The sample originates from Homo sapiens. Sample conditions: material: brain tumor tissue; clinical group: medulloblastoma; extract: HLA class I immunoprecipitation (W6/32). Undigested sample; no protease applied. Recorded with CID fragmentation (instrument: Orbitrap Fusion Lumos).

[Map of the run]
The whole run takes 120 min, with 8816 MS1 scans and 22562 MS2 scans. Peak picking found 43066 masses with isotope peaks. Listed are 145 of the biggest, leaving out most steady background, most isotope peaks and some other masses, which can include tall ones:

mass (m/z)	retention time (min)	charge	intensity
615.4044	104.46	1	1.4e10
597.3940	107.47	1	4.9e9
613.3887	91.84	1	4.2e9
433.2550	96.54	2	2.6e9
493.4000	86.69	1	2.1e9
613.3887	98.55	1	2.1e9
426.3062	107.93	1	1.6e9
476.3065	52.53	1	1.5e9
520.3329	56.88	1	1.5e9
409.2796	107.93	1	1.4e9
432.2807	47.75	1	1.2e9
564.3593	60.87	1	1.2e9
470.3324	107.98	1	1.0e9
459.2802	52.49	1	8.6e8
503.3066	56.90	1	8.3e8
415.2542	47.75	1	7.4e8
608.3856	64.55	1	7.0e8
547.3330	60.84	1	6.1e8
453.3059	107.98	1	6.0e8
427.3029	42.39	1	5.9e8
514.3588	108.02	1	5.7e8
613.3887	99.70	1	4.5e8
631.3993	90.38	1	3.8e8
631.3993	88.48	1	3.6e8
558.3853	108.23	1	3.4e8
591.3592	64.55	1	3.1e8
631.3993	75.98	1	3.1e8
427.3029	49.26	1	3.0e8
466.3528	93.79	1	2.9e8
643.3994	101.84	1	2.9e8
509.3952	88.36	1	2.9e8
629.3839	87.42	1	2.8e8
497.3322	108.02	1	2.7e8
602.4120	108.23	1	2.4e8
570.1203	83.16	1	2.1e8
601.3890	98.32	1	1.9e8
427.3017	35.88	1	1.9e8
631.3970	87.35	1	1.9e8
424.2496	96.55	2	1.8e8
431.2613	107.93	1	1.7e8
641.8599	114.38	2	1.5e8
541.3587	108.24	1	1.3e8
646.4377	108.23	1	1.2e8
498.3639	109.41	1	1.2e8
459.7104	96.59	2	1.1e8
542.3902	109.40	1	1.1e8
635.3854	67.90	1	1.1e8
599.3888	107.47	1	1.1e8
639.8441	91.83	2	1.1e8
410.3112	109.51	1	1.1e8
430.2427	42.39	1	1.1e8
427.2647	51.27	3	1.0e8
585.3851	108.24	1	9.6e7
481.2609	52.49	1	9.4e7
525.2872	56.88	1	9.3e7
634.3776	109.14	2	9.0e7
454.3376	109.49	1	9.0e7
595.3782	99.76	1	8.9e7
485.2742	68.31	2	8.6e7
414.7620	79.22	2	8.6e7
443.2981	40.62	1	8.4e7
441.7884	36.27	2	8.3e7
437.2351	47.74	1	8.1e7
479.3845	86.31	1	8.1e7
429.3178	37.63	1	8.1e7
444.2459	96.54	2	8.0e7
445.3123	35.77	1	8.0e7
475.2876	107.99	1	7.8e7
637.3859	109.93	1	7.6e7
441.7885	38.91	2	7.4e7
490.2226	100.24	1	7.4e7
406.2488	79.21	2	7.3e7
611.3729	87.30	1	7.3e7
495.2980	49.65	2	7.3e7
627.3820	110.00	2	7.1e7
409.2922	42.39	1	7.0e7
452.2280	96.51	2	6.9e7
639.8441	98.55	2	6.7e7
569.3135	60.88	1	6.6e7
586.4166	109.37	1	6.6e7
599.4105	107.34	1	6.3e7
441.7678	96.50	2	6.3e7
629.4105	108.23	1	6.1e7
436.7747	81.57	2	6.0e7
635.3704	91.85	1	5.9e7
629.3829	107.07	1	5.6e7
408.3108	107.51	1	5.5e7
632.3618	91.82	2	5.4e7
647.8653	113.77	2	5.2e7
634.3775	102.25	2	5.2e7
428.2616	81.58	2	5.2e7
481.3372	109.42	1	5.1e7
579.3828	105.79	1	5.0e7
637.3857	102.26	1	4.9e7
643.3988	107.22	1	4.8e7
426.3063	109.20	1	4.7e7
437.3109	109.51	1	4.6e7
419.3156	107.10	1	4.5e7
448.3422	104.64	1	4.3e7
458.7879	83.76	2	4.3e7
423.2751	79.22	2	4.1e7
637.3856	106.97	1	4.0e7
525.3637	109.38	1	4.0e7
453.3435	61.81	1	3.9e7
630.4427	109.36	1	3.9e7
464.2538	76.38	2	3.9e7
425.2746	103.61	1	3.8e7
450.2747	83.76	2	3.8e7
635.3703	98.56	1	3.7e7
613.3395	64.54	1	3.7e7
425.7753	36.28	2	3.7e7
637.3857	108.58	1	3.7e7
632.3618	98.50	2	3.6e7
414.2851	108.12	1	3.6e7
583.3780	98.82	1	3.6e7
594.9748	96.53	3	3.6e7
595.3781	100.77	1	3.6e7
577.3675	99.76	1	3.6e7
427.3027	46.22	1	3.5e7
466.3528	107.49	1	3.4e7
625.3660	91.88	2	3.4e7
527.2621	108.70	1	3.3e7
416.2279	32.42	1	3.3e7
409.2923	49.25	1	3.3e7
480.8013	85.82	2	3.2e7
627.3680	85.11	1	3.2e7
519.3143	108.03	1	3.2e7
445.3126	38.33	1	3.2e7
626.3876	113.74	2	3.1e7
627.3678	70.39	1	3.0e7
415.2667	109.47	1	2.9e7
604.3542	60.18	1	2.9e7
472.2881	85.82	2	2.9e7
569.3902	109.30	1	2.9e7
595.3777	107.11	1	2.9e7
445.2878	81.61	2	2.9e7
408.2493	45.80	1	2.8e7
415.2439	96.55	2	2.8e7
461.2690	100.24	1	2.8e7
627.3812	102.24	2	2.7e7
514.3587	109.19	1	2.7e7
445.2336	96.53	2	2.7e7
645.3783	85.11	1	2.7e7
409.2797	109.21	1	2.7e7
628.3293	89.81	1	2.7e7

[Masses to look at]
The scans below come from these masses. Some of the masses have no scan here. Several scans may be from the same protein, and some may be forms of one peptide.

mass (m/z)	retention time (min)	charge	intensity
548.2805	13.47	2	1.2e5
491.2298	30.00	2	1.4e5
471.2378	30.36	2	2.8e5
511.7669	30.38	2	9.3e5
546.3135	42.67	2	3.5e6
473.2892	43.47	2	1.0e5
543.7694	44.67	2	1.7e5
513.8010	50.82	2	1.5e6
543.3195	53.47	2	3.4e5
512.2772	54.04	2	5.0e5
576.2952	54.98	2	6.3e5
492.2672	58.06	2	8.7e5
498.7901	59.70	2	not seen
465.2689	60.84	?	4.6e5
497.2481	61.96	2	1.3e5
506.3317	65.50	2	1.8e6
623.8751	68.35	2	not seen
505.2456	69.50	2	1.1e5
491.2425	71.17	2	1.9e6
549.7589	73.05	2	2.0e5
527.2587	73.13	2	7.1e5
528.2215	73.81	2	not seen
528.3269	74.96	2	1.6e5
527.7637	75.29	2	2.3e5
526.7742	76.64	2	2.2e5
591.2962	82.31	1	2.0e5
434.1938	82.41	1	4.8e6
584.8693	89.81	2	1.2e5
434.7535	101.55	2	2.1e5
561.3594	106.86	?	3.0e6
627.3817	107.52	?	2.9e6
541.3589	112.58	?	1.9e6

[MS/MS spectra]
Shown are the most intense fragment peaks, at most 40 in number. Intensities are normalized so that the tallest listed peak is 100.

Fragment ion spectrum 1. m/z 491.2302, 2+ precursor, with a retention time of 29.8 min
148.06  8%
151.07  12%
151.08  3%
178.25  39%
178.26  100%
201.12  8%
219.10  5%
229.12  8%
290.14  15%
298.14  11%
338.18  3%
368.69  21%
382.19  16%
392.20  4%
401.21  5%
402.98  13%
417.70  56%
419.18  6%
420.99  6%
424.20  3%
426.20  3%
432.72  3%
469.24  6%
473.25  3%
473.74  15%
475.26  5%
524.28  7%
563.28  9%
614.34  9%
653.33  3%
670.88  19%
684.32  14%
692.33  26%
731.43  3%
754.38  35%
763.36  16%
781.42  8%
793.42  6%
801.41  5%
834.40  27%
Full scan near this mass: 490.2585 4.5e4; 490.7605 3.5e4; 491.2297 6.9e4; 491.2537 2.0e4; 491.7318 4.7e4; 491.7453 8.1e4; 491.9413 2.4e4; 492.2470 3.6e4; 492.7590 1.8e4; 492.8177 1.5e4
Interpreted peaks:
148.06 → y1 +E
219.10 → y2 +A
290.14 → y3 +A
419.18 → y4 +E
684.32 → y7 +PPA
298.14 → b3 +PEA
563.28 → b6 +PPA
692.33 → b7 +E
763.36 → b8 +A
834.40 → b9 +A
ID: PEAPPAEAAE
Match confidence: 0.99
Probable second peptide in the scan: VETESVRY, 2+, precursor 491.75. Ions: b2 229.12, y2 338.18, y4 524.28, y5 653.33, y6 754.38, b7 801.41

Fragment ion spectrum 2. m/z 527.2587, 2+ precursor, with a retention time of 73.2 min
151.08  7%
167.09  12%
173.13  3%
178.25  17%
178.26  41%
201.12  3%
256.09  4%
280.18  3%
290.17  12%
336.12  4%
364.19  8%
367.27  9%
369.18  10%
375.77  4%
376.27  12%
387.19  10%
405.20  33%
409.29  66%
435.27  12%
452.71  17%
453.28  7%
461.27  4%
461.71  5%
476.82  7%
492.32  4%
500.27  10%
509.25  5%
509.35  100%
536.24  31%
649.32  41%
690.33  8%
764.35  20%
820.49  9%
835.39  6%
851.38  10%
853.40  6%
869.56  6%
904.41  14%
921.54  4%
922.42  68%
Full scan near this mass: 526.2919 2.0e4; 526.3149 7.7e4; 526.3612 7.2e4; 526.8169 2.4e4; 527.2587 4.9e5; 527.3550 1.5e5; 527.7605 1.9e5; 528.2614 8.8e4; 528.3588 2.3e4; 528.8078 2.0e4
Interpreted peaks:
290.17 → y3 +SAL
405.20 → y4 +D
690.33 → y7 +GDL
853.40 → y8 +Y
201.12 → b2 +SL
364.19 → b3 +Y
536.24 → b5 +GD
649.32 → b6 +L
764.35 → b7 +D
851.38 → b8 +S
922.42 → b9 +A
387.19 → y4-H2O
835.39 → y8-H2O
904.41 → b9-H2O
173.13 → a2
336.12 → YGD internal
ID: SLYGDLDSAL
Match confidence: 0.99

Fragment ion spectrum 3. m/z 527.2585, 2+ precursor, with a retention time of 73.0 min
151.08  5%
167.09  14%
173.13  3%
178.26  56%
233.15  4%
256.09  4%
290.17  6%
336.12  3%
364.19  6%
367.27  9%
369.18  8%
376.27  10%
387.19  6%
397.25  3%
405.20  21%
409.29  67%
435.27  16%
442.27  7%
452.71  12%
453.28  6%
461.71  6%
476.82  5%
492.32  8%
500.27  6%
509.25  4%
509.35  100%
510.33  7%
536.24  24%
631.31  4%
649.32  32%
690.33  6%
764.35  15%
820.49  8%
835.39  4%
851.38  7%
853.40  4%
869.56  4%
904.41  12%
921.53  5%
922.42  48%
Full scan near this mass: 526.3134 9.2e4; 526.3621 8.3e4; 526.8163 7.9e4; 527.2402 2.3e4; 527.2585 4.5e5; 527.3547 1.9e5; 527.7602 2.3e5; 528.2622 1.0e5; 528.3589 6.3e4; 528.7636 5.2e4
Same precursor as scan 2 and at about the same time. The peaks in common include scan 2's b6, b7, b8, b9, y3, y4, y7 and y8.
Interpreted peaks:
290.17 → y3 +SAL
405.20 → y4 +D
690.33 → y7 +GDL
853.40 → y8 +Y
364.19 → b3 +SLY
536.24 → b5 +GD
649.32 → b6 +L
764.35 → b7 +D
851.38 → b8 +S
922.42 → b9 +A
387.19 → y4-H2O
835.39 → y8-H2O
631.31 → b6-H2O
904.41 → b9-H2O
173.13 → a2
336.12 → YGD internal
ID: SLYGDLDSAL
Match confidence: 0.99

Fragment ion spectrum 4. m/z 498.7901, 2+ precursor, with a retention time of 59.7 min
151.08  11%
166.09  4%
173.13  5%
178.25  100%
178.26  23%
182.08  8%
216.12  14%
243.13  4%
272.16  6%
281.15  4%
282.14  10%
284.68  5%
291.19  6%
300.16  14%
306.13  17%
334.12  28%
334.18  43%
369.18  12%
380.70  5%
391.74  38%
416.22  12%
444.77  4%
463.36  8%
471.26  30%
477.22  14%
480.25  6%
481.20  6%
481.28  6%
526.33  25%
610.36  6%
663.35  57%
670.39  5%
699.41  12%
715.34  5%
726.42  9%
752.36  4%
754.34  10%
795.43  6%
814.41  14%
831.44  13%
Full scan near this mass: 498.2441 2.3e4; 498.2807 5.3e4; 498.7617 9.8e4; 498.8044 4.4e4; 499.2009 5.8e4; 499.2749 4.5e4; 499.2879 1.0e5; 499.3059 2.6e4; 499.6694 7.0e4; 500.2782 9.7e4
Interpreted peaks: -
ID: no reliable match

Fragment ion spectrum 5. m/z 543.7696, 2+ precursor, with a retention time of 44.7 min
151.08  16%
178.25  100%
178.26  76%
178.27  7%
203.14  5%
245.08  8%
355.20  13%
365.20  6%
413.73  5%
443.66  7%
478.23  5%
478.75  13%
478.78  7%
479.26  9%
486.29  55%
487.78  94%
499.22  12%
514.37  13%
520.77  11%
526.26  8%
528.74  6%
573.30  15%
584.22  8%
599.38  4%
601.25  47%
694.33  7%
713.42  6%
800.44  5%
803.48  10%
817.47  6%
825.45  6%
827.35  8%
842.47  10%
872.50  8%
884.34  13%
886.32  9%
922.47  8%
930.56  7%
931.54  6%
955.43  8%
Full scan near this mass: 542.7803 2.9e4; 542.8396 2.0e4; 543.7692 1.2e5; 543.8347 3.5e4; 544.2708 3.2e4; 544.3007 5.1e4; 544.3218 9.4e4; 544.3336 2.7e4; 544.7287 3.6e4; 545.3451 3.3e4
Interpreted peaks:
486.29 → y4
599.38 → y5 +L
713.42 → y6 +N
842.47 → y7 +E
245.08 → b2 +DE
601.25 → b5 +ENL
827.35 → b7 +PE
955.43 → b8 +K
478.23 → b8(2+)
584.22 → b5-NH3
355.20 → PEK internal
ID: DEENLPEKL
Match confidence: 0.99

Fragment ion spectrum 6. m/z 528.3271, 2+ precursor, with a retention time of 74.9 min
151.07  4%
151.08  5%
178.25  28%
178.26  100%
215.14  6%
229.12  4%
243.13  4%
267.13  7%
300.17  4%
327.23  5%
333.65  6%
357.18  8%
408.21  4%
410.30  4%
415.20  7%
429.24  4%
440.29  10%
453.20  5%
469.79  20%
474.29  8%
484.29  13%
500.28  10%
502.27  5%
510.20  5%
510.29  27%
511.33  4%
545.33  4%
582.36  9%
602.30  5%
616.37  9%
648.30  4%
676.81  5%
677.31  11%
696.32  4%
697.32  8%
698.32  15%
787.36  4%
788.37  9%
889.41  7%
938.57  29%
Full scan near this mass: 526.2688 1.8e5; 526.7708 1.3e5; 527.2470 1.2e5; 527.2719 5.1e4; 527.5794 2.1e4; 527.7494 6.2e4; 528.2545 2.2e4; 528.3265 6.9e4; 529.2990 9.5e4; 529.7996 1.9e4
Interpreted peaks:
474.29 → y5
545.33 → y6 +A
616.37 → y7 +A
440.29 → b5
511.33 → b6 +A
582.36 → b7 +A
938.57 → b11
ID: LVGAVAASLGVV
Match confidence: 0.90
Probable second peptide in the scan: IENPFGETF, 2+, precursor 527.25. Ions: b2 243.13, y2 267.13, b3 357.18, y4 453.20, y6 697.32, b7 787.36

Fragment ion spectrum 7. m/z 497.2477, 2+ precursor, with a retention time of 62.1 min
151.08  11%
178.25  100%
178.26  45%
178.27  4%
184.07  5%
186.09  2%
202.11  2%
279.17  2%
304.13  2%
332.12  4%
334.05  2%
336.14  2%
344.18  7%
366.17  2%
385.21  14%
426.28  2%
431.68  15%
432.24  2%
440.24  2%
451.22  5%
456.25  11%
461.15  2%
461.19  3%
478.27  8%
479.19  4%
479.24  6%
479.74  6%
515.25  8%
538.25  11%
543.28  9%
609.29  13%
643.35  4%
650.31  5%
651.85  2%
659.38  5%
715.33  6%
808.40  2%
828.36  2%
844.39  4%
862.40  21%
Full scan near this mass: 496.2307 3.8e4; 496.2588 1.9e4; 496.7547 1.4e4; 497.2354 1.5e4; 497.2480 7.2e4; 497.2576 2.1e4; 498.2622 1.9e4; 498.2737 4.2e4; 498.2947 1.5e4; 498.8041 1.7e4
Interpreted peaks:
279.17 → y2 +FI
451.22 → y4 +GD
538.25 → y5 +S
609.29 → y6 +A
385.21 → b4
456.25 → b5 +A
543.28 → b6 +S
715.33 → b8 +GD
862.40 → b9 +F
844.39 → b9-H2O
ID: ALAEASGDFI
Match confidence: 0.99

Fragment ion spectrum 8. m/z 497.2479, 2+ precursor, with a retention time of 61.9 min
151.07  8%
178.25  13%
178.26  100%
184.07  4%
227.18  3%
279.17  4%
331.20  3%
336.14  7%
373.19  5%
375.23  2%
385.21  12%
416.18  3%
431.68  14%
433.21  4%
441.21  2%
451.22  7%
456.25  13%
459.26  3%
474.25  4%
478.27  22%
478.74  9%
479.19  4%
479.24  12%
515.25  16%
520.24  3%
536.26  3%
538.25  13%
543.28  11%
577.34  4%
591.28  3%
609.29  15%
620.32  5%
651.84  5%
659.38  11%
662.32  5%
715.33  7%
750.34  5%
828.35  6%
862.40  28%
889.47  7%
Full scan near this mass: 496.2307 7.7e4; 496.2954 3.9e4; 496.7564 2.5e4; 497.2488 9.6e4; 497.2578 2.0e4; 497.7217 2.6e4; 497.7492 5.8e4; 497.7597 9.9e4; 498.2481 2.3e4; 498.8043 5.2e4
Same precursor as scan 7 and at about the same time. Recurring here: scan 7's b5, b6, b8, b9, y2, y4, y5 and y6.
Interpreted peaks:
279.17 → y2 +FI
451.22 → y4 +GD
538.25 → y5 +S
609.29 → y6 +A
385.21 → b4
456.25 → b5 +A
543.28 → b6 +S
715.33 → b8 +GD
862.40 → b9 +F
433.21 → y4-H2O
520.24 → y5-H2O
591.28 → y6-H2O
ID: ALAEASGDFI
Match confidence: 0.99
Probable second peptide in the scan: GQTEVFQAL, 2+, precursor 496.76. Ions: y3 331.20, b4 416.18, y4 478.27, b5 515.25, y5 577.34, b6 662.32

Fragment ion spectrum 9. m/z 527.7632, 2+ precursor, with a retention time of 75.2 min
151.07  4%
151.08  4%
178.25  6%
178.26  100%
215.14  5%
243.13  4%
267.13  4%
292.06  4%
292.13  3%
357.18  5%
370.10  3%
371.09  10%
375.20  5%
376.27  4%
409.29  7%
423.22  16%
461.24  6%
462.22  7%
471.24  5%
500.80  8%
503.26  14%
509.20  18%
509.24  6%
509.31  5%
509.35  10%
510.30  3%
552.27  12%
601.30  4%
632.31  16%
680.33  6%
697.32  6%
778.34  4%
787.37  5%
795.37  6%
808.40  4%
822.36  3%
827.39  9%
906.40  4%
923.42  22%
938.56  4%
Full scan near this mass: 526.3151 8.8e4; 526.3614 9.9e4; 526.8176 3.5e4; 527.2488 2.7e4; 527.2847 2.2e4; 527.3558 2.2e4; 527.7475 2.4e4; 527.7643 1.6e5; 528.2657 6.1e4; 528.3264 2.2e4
Interpreted peaks:
423.22 → y3 +YQL
552.27 → y4 +E
680.33 → y6 +GA
827.39 → y7 +F
375.20 → b3 +NLF
503.26 → b5 +GA
632.31 → b6 +E
795.37 → b7 +Y
923.42 → b8 +Q
243.13 → y2-NH3
778.34 → b7-NH3
906.40 → b8-NH3
ID: NLFGAEYQL
Match confidence: 0.99
Probable second peptide in the scan: IENPFGETF, 2+, precursor 527.25. Ions: y2 267.13, b3 357.18, b5 601.30, y6 697.32, b7 787.37

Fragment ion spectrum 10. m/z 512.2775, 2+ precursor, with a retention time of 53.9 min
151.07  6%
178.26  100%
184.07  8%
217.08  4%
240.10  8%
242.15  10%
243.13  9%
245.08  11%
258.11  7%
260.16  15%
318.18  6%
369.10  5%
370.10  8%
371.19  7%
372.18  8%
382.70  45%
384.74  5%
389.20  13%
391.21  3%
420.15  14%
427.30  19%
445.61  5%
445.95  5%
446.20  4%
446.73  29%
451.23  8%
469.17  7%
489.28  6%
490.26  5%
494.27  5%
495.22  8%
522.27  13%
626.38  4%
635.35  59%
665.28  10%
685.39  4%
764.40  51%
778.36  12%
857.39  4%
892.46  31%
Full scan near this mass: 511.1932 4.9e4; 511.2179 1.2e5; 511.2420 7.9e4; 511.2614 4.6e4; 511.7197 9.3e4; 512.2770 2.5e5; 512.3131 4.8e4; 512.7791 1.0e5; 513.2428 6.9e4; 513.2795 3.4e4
Interpreted peaks:
260.16 → y2 +QL
389.20 → y3 +E
451.23 → b4
522.27 → b5 +A
635.35 → b6 +L
318.18 → b6(2+)
764.40 → b7 +E
382.70 → b7(2+)
892.46 → b8 +Q
446.73 → b8(2+)
242.15 → y2-H2O
243.13 → y2-NH3
371.19 → y3-H2O
372.18 → y3-NH3
494.27 → a5
240.10 → EQ-H2O internal
258.11 → EQ internal
ID: HLAEALEQL
Match confidence: 0.99

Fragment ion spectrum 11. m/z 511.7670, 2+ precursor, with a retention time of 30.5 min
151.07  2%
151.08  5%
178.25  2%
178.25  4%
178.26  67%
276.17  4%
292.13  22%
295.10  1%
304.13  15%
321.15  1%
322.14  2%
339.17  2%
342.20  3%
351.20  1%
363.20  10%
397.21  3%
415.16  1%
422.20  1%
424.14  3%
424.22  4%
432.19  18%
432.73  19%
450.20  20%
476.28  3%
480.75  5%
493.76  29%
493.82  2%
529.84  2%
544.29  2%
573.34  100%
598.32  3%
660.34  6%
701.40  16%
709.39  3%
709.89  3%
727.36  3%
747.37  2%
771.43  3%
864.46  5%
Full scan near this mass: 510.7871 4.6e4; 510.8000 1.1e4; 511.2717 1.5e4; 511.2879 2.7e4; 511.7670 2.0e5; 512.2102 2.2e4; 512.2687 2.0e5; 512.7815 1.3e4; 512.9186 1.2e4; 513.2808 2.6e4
Interpreted peaks:
276.17 → y2 +TR
363.20 → y3 +S
476.28 → y4 +L
573.34 → y5 +P
701.40 → y6 +Q
351.20 → y6(2+)
864.46 → y7 +Y
432.73 → y7(2+)
322.14 → b3 +GTY
450.20 → b4 +Q
660.34 → b6 +PL
747.37 → b7 +S
342.20 → y6-H2O(2+)
424.22 → y7-NH3(2+)
304.13 → b3-H2O
432.19 → b4-H2O
422.20 → a4
292.13 → YQ internal
ID: GTYQPLSTR
Match confidence: 0.99

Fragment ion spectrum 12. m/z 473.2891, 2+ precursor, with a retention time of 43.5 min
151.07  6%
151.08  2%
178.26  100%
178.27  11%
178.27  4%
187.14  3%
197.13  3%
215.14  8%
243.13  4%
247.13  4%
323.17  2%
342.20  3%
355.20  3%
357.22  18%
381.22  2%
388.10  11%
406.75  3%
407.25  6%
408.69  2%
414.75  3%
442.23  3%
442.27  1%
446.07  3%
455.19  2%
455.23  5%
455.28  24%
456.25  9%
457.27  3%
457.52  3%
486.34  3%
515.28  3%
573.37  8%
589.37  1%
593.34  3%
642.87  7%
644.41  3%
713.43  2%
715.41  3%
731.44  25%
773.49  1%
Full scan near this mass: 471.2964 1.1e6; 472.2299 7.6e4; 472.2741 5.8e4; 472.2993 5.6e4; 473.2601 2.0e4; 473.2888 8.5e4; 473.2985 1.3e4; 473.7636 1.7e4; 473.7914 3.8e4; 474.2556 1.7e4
Interpreted peaks:
486.34 → y4
573.37 → y5 +S
644.41 → y6 +A
731.44 → y7 +S
215.14 → b2 +IT
715.41 → b7
414.75 → b8(2+) +L
713.43 → y7-H2O
357.22 → y7-H2O(2+)
197.13 → b2-H2O
355.20 → b4-H2O
442.23 → b5-H2O
187.14 → a2
ID: ITSASVRLV
Match confidence: 0.99

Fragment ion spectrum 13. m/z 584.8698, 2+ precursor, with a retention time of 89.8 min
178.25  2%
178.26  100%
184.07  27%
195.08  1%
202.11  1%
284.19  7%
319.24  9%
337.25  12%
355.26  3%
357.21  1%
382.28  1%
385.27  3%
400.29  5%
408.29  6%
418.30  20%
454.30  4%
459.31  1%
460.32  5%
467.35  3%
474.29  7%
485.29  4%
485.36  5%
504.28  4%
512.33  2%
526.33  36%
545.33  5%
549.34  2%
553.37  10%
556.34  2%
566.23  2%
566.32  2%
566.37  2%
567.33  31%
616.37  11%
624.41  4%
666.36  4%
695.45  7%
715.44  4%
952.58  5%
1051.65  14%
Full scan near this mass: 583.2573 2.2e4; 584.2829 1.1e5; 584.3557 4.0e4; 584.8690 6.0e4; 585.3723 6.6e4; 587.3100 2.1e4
Against scan 6, this peptide measures about 113.09 Da heavier. Recurring here: scan 6's y5, y6 and y7. Shifted by that mass: that scan's b5 to 553.37 (b6 here), b6 to 624.41 (b7 here), b7 to 695.45 (b8 here), b11 to 1051.65 (b12 here).
Interpreted peaks:
474.29 → y5
545.33 → y6 +A
616.37 → y7 +A
715.44 → y8 +V
454.30 → b5
553.37 → b6 +V
624.41 → b7 +A
695.45 → b8 +A
952.58 → b11 +SLG
1051.65 → b12 +V
ID: LLVGAVAASLGVV
Match confidence: 0.98

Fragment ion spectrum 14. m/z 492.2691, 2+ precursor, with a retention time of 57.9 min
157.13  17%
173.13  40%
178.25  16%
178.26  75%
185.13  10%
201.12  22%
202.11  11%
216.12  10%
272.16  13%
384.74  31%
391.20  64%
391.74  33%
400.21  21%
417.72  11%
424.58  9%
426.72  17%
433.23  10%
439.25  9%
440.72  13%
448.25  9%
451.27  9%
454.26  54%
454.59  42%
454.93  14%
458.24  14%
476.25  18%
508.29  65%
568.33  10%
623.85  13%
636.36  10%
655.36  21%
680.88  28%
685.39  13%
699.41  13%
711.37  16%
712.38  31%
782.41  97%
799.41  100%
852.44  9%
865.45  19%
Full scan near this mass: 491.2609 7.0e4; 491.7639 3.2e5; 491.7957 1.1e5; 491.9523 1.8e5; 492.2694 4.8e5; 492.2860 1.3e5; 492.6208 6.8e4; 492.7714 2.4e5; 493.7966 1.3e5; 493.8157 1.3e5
Interpreted peaks:
451.27 → y3 +YRL
508.29 → y4 +G
655.36 → y5 +F
712.38 → y6 +G
799.41 → y7 +S
400.21 → y7(2+)
185.13 → b2 +AL
272.16 → b3 +S
476.25 → b5 +GF
852.44 → b8 +GYR
426.72 → b8(2+)
391.20 → y7-H2O(2+)
458.24 → b5-H2O
417.72 → b8-H2O(2+)
157.13 → a2
448.25 → a5
173.13 → LS-CO internal
201.12 → LS internal
ID: ALSGFGYRL
Match confidence: 0.99

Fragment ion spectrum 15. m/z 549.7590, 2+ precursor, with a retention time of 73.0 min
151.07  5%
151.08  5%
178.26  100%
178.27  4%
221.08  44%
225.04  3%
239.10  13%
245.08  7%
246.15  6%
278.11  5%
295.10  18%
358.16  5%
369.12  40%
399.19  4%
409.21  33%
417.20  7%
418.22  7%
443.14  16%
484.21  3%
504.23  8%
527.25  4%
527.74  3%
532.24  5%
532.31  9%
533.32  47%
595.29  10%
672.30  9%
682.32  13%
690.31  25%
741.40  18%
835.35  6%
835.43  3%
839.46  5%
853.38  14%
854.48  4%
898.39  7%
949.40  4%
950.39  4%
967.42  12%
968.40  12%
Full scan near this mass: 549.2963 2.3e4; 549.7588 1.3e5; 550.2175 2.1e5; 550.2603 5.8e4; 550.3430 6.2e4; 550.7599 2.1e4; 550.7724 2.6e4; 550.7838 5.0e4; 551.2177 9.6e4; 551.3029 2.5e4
Interpreted peaks:
246.15 → y2 +NL
409.21 → y3 +Y
595.29 → y4 +W
682.32 → y5 +S
898.39 → y7 +SE
417.20 → b4
504.23 → b5 +S
690.31 → b6 +W
853.38 → b7 +Y
967.42 → b8 +N
399.19 → b4-H2O
672.30 → b6-H2O
949.40 → b8-H2O
950.39 → b8-NH3
ID: SLSESWYNL
Match confidence: 0.99

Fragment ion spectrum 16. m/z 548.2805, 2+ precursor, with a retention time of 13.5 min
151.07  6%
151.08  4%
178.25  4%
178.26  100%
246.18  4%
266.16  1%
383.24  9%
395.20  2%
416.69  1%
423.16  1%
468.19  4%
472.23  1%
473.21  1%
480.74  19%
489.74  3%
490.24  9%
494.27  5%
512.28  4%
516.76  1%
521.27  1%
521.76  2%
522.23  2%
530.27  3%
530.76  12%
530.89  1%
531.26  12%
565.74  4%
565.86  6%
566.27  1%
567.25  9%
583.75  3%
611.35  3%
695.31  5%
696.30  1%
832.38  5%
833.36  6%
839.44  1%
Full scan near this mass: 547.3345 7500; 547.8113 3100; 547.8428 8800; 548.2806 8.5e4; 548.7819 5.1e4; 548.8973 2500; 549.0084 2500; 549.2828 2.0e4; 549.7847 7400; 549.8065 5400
Interpreted peaks:
246.18 → y2 +KV
383.24 → y3 +H
512.28 → y4 +E
611.35 → y5 +V
839.44 → y7 +NN
489.74 → b8(2+)
494.27 → y4-H2O
468.19 → b4-NH3
566.27 → b5-H2O
567.25 → b5-NH3
695.31 → b6-H2O
696.30 → b6-NH3
832.38 → b7-H2O
833.36 → b7-NH3
416.69 → b7-H2O(2+)
480.74 → b8-H2O(2+)
395.20 → EHK internal
ID: QQNNVEHKV
Match confidence: 0.99

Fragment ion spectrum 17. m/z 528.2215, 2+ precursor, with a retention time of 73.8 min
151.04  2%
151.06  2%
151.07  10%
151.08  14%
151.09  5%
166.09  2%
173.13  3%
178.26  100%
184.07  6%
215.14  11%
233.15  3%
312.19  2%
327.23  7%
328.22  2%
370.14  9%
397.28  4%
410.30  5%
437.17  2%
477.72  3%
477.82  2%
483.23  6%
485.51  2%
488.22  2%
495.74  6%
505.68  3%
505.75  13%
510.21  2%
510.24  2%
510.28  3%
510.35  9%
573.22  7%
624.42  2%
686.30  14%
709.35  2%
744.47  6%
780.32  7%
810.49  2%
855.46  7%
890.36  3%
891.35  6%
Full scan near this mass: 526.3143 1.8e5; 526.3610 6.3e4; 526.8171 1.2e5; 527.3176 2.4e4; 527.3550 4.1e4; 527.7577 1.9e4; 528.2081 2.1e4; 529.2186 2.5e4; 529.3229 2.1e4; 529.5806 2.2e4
Interpreted peaks:
166.09 → y1 +F
370.14 → y3 +TC
483.23 → y4 +I
573.22 → b5
686.30 → b6 +I
890.36 → b8 +TC
ID: DENDVITCF
Match confidence: 0.60
Other candidates: something unlisted - 0.40

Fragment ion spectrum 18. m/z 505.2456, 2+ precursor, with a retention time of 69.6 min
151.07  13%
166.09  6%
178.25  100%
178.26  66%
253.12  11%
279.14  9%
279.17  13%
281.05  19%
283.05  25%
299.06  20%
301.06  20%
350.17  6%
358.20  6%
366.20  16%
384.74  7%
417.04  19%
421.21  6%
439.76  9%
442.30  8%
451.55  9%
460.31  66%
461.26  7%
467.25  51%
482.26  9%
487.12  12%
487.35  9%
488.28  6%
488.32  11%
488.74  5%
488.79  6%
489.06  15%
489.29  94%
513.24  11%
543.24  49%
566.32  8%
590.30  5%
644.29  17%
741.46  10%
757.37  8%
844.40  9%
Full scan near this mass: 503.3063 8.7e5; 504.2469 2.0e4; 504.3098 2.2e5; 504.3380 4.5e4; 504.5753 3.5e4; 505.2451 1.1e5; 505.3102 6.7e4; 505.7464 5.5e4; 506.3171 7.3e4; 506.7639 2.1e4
Interpreted peaks:
166.09 → y1 +F
253.12 → y2 +S
366.20 → y3 +L
467.25 → y4 +T
566.32 → y5 +V
543.24 → b5
644.29 → b6 +T
757.37 → b7 +L
844.40 → b8 +S
ID: DEAQVTLSF
Match confidence: 0.99

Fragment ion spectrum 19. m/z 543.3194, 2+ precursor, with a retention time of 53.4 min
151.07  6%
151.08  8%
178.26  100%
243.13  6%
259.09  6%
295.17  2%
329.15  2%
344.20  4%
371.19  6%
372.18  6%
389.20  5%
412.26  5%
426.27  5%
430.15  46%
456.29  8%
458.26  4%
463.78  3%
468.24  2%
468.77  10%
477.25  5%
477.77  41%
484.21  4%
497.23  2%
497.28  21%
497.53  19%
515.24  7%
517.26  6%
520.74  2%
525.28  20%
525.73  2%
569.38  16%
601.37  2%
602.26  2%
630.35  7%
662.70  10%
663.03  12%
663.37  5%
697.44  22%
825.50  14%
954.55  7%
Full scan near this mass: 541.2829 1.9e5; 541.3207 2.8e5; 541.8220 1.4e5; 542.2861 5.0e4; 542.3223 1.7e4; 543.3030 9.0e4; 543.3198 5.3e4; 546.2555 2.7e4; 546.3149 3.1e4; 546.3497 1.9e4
Interpreted peaks:
389.20 → y3 +QEL
517.26 → y4 +Q
630.35 → y5 +L
456.29 → b4
569.38 → b5 +L
697.44 → b6 +Q
825.50 → b7 +Q
954.55 → b8 +E
477.77 → b8(2+)
243.13 → y2-H2O
371.19 → y3-H2O
372.18 → y3-NH3
468.77 → b8-H2O(2+)
ID: RLSVLQQEL
Match confidence: 0.99

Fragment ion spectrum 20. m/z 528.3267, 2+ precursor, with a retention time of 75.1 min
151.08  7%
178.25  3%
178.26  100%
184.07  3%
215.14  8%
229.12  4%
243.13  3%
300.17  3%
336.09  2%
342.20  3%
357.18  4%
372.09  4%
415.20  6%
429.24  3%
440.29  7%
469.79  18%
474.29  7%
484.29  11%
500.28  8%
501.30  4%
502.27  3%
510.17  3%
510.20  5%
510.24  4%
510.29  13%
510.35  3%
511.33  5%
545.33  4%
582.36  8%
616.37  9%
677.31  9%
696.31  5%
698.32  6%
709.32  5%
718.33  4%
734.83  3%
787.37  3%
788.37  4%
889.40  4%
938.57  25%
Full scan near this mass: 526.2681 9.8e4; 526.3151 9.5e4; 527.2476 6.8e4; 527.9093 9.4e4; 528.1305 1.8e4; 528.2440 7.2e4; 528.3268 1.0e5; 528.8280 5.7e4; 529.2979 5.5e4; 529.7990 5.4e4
Same precursor as scan 6 and at about the same time. Recurring here: that scan's b5, b6, b7, b11, y5, y6 and y7.
Interpreted peaks:
474.29 → y5
545.33 → y6 +A
616.37 → y7 +A
440.29 → b5
511.33 → b6 +A
582.36 → b7 +A
938.57 → b11
ID: LVGAVAASLGVV
Match confidence: 0.90

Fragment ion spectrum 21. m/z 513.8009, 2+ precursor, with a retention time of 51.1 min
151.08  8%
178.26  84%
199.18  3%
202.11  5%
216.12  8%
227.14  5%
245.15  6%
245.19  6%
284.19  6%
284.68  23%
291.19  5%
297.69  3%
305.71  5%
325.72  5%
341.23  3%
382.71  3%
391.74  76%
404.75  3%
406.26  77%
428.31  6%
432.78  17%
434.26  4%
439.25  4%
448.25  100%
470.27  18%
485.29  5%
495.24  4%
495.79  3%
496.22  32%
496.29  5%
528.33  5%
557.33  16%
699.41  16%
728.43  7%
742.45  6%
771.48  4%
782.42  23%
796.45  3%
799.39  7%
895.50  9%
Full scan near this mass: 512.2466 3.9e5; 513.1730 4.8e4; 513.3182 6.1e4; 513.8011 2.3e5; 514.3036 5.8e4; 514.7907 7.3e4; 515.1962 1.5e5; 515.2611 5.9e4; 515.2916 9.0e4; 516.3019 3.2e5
Interpreted peaks:
245.19 → y2 +LL
557.33 → y5 +PSQ
341.23 → b3 +RLA
470.27 → b4 +E
782.42 → b7 +PSQ
895.50 → b8 +L
448.25 → b8(2+)
382.71 → b7-H2O(2+)
439.25 → b8-H2O(2+)
ID: RLAEPSQLL
Match confidence: 0.99

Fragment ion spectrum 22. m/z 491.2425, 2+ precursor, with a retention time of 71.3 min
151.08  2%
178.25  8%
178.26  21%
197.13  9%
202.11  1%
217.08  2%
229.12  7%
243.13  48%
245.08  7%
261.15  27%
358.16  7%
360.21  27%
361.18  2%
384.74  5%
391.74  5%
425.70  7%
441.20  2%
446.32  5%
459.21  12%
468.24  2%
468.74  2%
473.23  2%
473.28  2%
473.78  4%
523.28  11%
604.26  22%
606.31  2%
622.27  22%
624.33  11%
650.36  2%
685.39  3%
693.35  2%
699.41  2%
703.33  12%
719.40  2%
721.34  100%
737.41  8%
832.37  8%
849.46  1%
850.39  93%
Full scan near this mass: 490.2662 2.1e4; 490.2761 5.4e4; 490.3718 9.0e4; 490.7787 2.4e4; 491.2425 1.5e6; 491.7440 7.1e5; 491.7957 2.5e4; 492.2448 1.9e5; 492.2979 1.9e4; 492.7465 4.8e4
Interpreted peaks:
261.15 → y2 +EL
360.21 → y3 +V
523.28 → y4 +Y
624.33 → y5 +T
737.41 → y6 +I
245.08 → b2 +DE
358.16 → b3 +I
459.21 → b4 +T
622.27 → b5 +Y
721.34 → b6 +V
850.39 → b7 +E
243.13 → y2-H2O
606.31 → y5-H2O
719.40 → y6-H2O
441.20 → b4-H2O
604.26 → b5-H2O
703.33 → b6-H2O
832.37 → b7-H2O
217.08 → a2
693.35 → a6
229.12 → VE internal
ID: DEITYVEL
Match confidence: 0.99

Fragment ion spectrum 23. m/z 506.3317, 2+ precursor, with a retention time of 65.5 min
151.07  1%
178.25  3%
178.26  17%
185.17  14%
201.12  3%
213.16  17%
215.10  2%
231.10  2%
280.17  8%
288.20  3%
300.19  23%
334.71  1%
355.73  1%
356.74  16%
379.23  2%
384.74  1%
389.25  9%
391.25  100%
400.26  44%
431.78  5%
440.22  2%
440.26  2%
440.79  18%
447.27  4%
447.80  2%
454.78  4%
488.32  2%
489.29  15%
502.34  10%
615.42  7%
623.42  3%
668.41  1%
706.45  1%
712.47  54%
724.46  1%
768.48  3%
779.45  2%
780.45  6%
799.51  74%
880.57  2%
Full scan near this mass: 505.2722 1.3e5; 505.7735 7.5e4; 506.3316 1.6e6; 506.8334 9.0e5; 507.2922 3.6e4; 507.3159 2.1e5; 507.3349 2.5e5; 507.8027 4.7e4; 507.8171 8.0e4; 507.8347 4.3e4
Interpreted peaks:
288.20 → y2 +RL
389.25 → y3 +T
502.34 → y4 +L
615.42 → y5 +I
712.47 → y6 +P
356.74 → y6(2+)
799.51 → y7 +S
400.26 → y7(2+)
213.16 → b2 +VL
300.19 → b3 +S
623.42 → b6 +PIL
724.46 → b7 +T
880.57 → b8 +R
440.79 → b8(2+)
391.25 → y7-H2O(2+)
379.23 → b4-H2O
706.45 → b7-H2O
431.78 → b8-H2O(2+)
185.17 → a2
201.12 → LS internal
ID: VLSPILTRL
Match confidence: 0.99

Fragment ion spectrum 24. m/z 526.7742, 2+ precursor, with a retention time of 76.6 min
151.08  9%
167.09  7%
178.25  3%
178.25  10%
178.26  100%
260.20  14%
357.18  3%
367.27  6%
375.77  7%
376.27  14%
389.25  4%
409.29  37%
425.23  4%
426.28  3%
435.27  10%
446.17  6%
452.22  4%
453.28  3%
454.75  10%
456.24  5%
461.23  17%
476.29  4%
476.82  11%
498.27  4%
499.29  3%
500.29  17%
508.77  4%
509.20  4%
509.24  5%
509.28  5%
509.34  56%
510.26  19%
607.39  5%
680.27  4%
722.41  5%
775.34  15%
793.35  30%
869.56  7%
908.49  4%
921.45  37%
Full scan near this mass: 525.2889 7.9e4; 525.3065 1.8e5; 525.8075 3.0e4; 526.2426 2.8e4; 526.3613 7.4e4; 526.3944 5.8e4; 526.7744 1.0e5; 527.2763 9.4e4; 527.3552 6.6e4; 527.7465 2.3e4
Interpreted peaks:
260.20 → y2 +KI
607.39 → y5 +SFL
722.41 → y6 +D
908.49 → y7 +W
454.75 → y7(2+)
498.27 → y8(2+) +S
446.17 → b4
680.27 → b6 +SF
793.35 → b7 +L
921.45 → b8 +K
461.23 → b8(2+)
775.34 → b7-H2O
452.22 → b8-H2O(2+)
389.25 → FLK internal
476.29 → SFLK internal
ID: GSWDSFLKI
Match confidence: 0.99

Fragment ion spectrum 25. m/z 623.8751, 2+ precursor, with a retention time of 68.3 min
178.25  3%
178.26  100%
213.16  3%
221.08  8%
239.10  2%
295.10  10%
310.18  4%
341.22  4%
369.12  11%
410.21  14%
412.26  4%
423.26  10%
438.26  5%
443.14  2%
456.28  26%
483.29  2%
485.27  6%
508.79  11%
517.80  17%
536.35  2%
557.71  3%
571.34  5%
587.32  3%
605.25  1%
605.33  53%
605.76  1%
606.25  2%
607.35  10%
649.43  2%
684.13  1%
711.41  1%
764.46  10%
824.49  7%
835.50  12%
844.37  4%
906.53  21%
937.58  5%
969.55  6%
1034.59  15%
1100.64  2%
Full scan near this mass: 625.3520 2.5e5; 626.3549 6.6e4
Interpreted peaks:
310.18 → y2 +YK
423.26 → y3 +L
536.35 → y4 +L
649.43 → y5 +I
764.46 → y6 +D
835.50 → y7 +A
906.53 → y8 +A
1034.59 → y9 +Q
517.80 → y9(2+)
213.16 → b2 +VL
341.22 → b3 +Q
412.26 → b4 +A
483.29 → b5 +A
711.41 → b7 +DI
824.49 → b8 +L
937.58 → b9 +L
1100.64 → b10 +Y
508.79 → y9-H2O(2+)
ID: VLQAADILLYK
Match confidence: 0.99

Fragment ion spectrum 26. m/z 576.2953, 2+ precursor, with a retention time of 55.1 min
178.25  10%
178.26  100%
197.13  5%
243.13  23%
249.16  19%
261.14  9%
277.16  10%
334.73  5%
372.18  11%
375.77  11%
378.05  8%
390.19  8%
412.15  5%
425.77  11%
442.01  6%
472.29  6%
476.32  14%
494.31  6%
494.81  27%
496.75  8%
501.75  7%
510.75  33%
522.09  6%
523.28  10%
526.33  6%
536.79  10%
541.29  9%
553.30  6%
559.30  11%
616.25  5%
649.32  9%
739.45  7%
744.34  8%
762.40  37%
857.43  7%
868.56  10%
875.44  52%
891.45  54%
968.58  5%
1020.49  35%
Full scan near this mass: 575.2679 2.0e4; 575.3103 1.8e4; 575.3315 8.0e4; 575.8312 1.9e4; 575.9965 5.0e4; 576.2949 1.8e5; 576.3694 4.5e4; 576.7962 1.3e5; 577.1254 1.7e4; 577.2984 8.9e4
Interpreted peaks:
261.14 → y2 +EL
390.19 → y3 +E
875.44 → y7
277.16 → b2 +YL
649.32 → b5 +KDE
762.40 → b6 +I
891.45 → b7 +E
1020.49 → b8 +E
510.75 → b8(2+)
243.13 → y2-H2O
372.18 → y3-H2O
857.43 → y7-H2O
501.75 → b8-H2O(2+)
249.16 → a2
ID: YLKDEIEEL
Match confidence: 0.85
Other candidates: LYEKDIEEL - 0.15

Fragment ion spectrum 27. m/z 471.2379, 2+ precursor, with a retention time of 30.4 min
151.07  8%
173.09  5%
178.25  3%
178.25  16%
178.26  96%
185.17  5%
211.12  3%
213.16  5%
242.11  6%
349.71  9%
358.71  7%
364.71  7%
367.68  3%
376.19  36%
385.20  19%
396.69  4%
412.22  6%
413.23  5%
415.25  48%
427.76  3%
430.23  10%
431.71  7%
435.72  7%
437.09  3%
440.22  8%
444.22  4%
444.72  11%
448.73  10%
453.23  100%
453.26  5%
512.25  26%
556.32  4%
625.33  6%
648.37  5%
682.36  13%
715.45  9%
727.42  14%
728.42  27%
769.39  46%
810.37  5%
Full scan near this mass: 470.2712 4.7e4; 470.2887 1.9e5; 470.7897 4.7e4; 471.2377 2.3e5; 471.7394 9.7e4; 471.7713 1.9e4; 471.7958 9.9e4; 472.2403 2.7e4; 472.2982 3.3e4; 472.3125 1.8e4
Interpreted peaks:
512.25 → y4
625.33 → y5 +L
682.36 → y6 +G
769.39 → y7 +S
385.20 → y7(2+)
435.72 → y8(2+) +T
173.09 → b2 +AT
430.23 → b5 +SGL
810.37 → b8 +DHQ
376.19 → y7-H2O(2+)
242.11 → b3-H2O
412.22 → b5-H2O
396.69 → b8-H2O(2+)
ID: ATSGLDHQL
Match confidence: 0.99

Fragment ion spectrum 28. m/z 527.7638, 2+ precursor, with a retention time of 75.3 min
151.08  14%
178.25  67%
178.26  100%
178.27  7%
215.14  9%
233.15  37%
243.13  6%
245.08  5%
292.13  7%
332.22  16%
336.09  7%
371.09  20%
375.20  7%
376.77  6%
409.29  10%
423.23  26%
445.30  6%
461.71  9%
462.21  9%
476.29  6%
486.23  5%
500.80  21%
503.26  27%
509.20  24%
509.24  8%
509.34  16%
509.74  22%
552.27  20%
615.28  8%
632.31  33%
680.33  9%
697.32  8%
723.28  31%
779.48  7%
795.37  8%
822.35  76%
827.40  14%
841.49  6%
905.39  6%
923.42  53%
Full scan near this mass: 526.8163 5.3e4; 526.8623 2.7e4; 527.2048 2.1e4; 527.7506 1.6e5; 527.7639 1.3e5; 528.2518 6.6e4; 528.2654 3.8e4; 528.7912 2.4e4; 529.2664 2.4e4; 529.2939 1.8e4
Same precursor as scan 9 and at about the same time. Recurring here: scan 9's b3, b5, b6, b7, y3, y4, y6 and y7.
Interpreted peaks:
423.23 → y3 +YQL
552.27 → y4 +E
680.33 → y6 +GA
827.40 → y7 +F
375.20 → b3 +NLF
503.26 → b5 +GA
632.31 → b6 +E
795.37 → b7 +Y
243.13 → y2-NH3
486.23 → b5-NH3
615.28 → b6-NH3
ID: NLFGAEYQL
Match confidence: 0.99
Probable second peptide in the scan: DEYSDLVTL, 2+, precursor 527.75. Ions: y2 233.15, b2 245.08, y3 332.22, y4 445.30, b6 723.28, b7 822.35

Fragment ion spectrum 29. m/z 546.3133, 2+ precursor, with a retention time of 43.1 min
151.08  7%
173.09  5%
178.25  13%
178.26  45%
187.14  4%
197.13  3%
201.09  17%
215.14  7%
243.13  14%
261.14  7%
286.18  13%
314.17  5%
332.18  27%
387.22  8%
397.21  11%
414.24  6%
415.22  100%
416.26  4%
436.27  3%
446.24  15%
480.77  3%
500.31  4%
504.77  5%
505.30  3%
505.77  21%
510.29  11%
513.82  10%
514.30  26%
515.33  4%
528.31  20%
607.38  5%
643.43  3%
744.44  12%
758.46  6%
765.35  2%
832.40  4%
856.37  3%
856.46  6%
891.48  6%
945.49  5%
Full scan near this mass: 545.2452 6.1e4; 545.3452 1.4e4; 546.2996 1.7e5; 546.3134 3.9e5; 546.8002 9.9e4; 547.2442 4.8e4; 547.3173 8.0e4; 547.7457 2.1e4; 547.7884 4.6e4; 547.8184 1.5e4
Interpreted peaks:
416.26 → y3 +RQL
515.33 → y4 +V
643.43 → y5 +K
758.46 → y6 +D
436.27 → y7(2+) +I
480.77 → b8(2+)
243.13 → y2-NH3
ID: GYIDKVRQL
Match confidence: 0.90
Probable second peptide in the scan: SLM[+15.9949]HSFILK, 2+, precursor 546.30. Ions: y5 607.38, y6 744.44, y7 891.48, b8 945.49

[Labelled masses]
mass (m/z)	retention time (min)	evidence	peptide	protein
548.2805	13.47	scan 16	QQNNVEHKV	RPS7
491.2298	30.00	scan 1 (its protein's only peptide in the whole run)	PEAPPAEAAE	MARCKS (rests on one peptide)
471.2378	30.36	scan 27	ATSGLDHQL	WDR46
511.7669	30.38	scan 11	GTYQPLSTR	WDR46
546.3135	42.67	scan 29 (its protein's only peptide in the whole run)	GYIDKVRQL	NEFH (rests on one peptide)
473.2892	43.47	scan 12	ITSASVRLV	DDB1
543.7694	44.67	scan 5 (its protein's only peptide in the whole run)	DEENLPEKL	AIF1L (rests on one peptide)
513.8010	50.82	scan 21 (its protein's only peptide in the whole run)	RLAEPSQLL	JUP (rests on one peptide)
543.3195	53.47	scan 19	RLSVLQQEL	MTCL2
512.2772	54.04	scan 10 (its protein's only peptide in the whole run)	HLAEALEQL	RNF40 (rests on one peptide)
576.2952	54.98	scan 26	YLKDEIEEL	MTCL2
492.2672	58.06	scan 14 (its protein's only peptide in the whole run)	ALSGFGYRL	PDCD6 (rests on one peptide)
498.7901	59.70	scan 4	no label	-
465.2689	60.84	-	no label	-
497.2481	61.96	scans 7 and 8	ALAEASGDFI	TERF2IP
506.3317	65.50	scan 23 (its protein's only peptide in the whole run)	VLSPILTRL	MEST (rests on one peptide)
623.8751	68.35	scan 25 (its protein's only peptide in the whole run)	VLQAADILLYK	WARS2 (rests on one peptide)
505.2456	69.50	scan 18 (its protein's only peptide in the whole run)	DEAQVTLSF	C2orf42 (rests on one peptide)
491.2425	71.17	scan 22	DEITYVEL	HNRNPU
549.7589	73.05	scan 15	SLSESWYNL	DDB1
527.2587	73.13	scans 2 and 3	SLYGDLDSAL	MTCL2
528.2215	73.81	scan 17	DENDVITCF (uncertain)	HNRNPU, if the peptide is right
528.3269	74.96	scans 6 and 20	LVGAVAASLGVV	DCHS1
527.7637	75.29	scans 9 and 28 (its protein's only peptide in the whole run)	NLFGAEYQL	ITGAE (rests on one peptide)
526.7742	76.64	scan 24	GSWDSFLKI	GNB1 (or a close relative)
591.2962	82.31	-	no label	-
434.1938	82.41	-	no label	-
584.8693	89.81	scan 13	LLVGAVAASLGVV	DCHS1
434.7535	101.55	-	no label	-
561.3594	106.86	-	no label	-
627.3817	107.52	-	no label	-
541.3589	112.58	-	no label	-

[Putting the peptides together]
- Scans 2, 3, 19 and 26: 3 peptides of Microtubule cross-linking factor 2 (MTCL2, O94964). These scans cover residues 227-235, 421-430 and 716-724 of its 1661 residues.
- Scans 6, 13 and 20: 2 peptides of Protocadherin-16 (DCHS1, Q96JQ0). These scans cover residues 2936-2948 of its 3298 residues.
- Scans 11 and 27: 2 peptides of WD repeat-containing protein 46 (WDR46, O15213). These scans cover residues 375-383 and 390-398 of its 610 residues.
- Scans 12 and 15: 2 peptides of DNA damage-binding protein 1 (DDB1, Q16531). These scans cover residues 471-479 and 1042-1050 of its 1140 residues.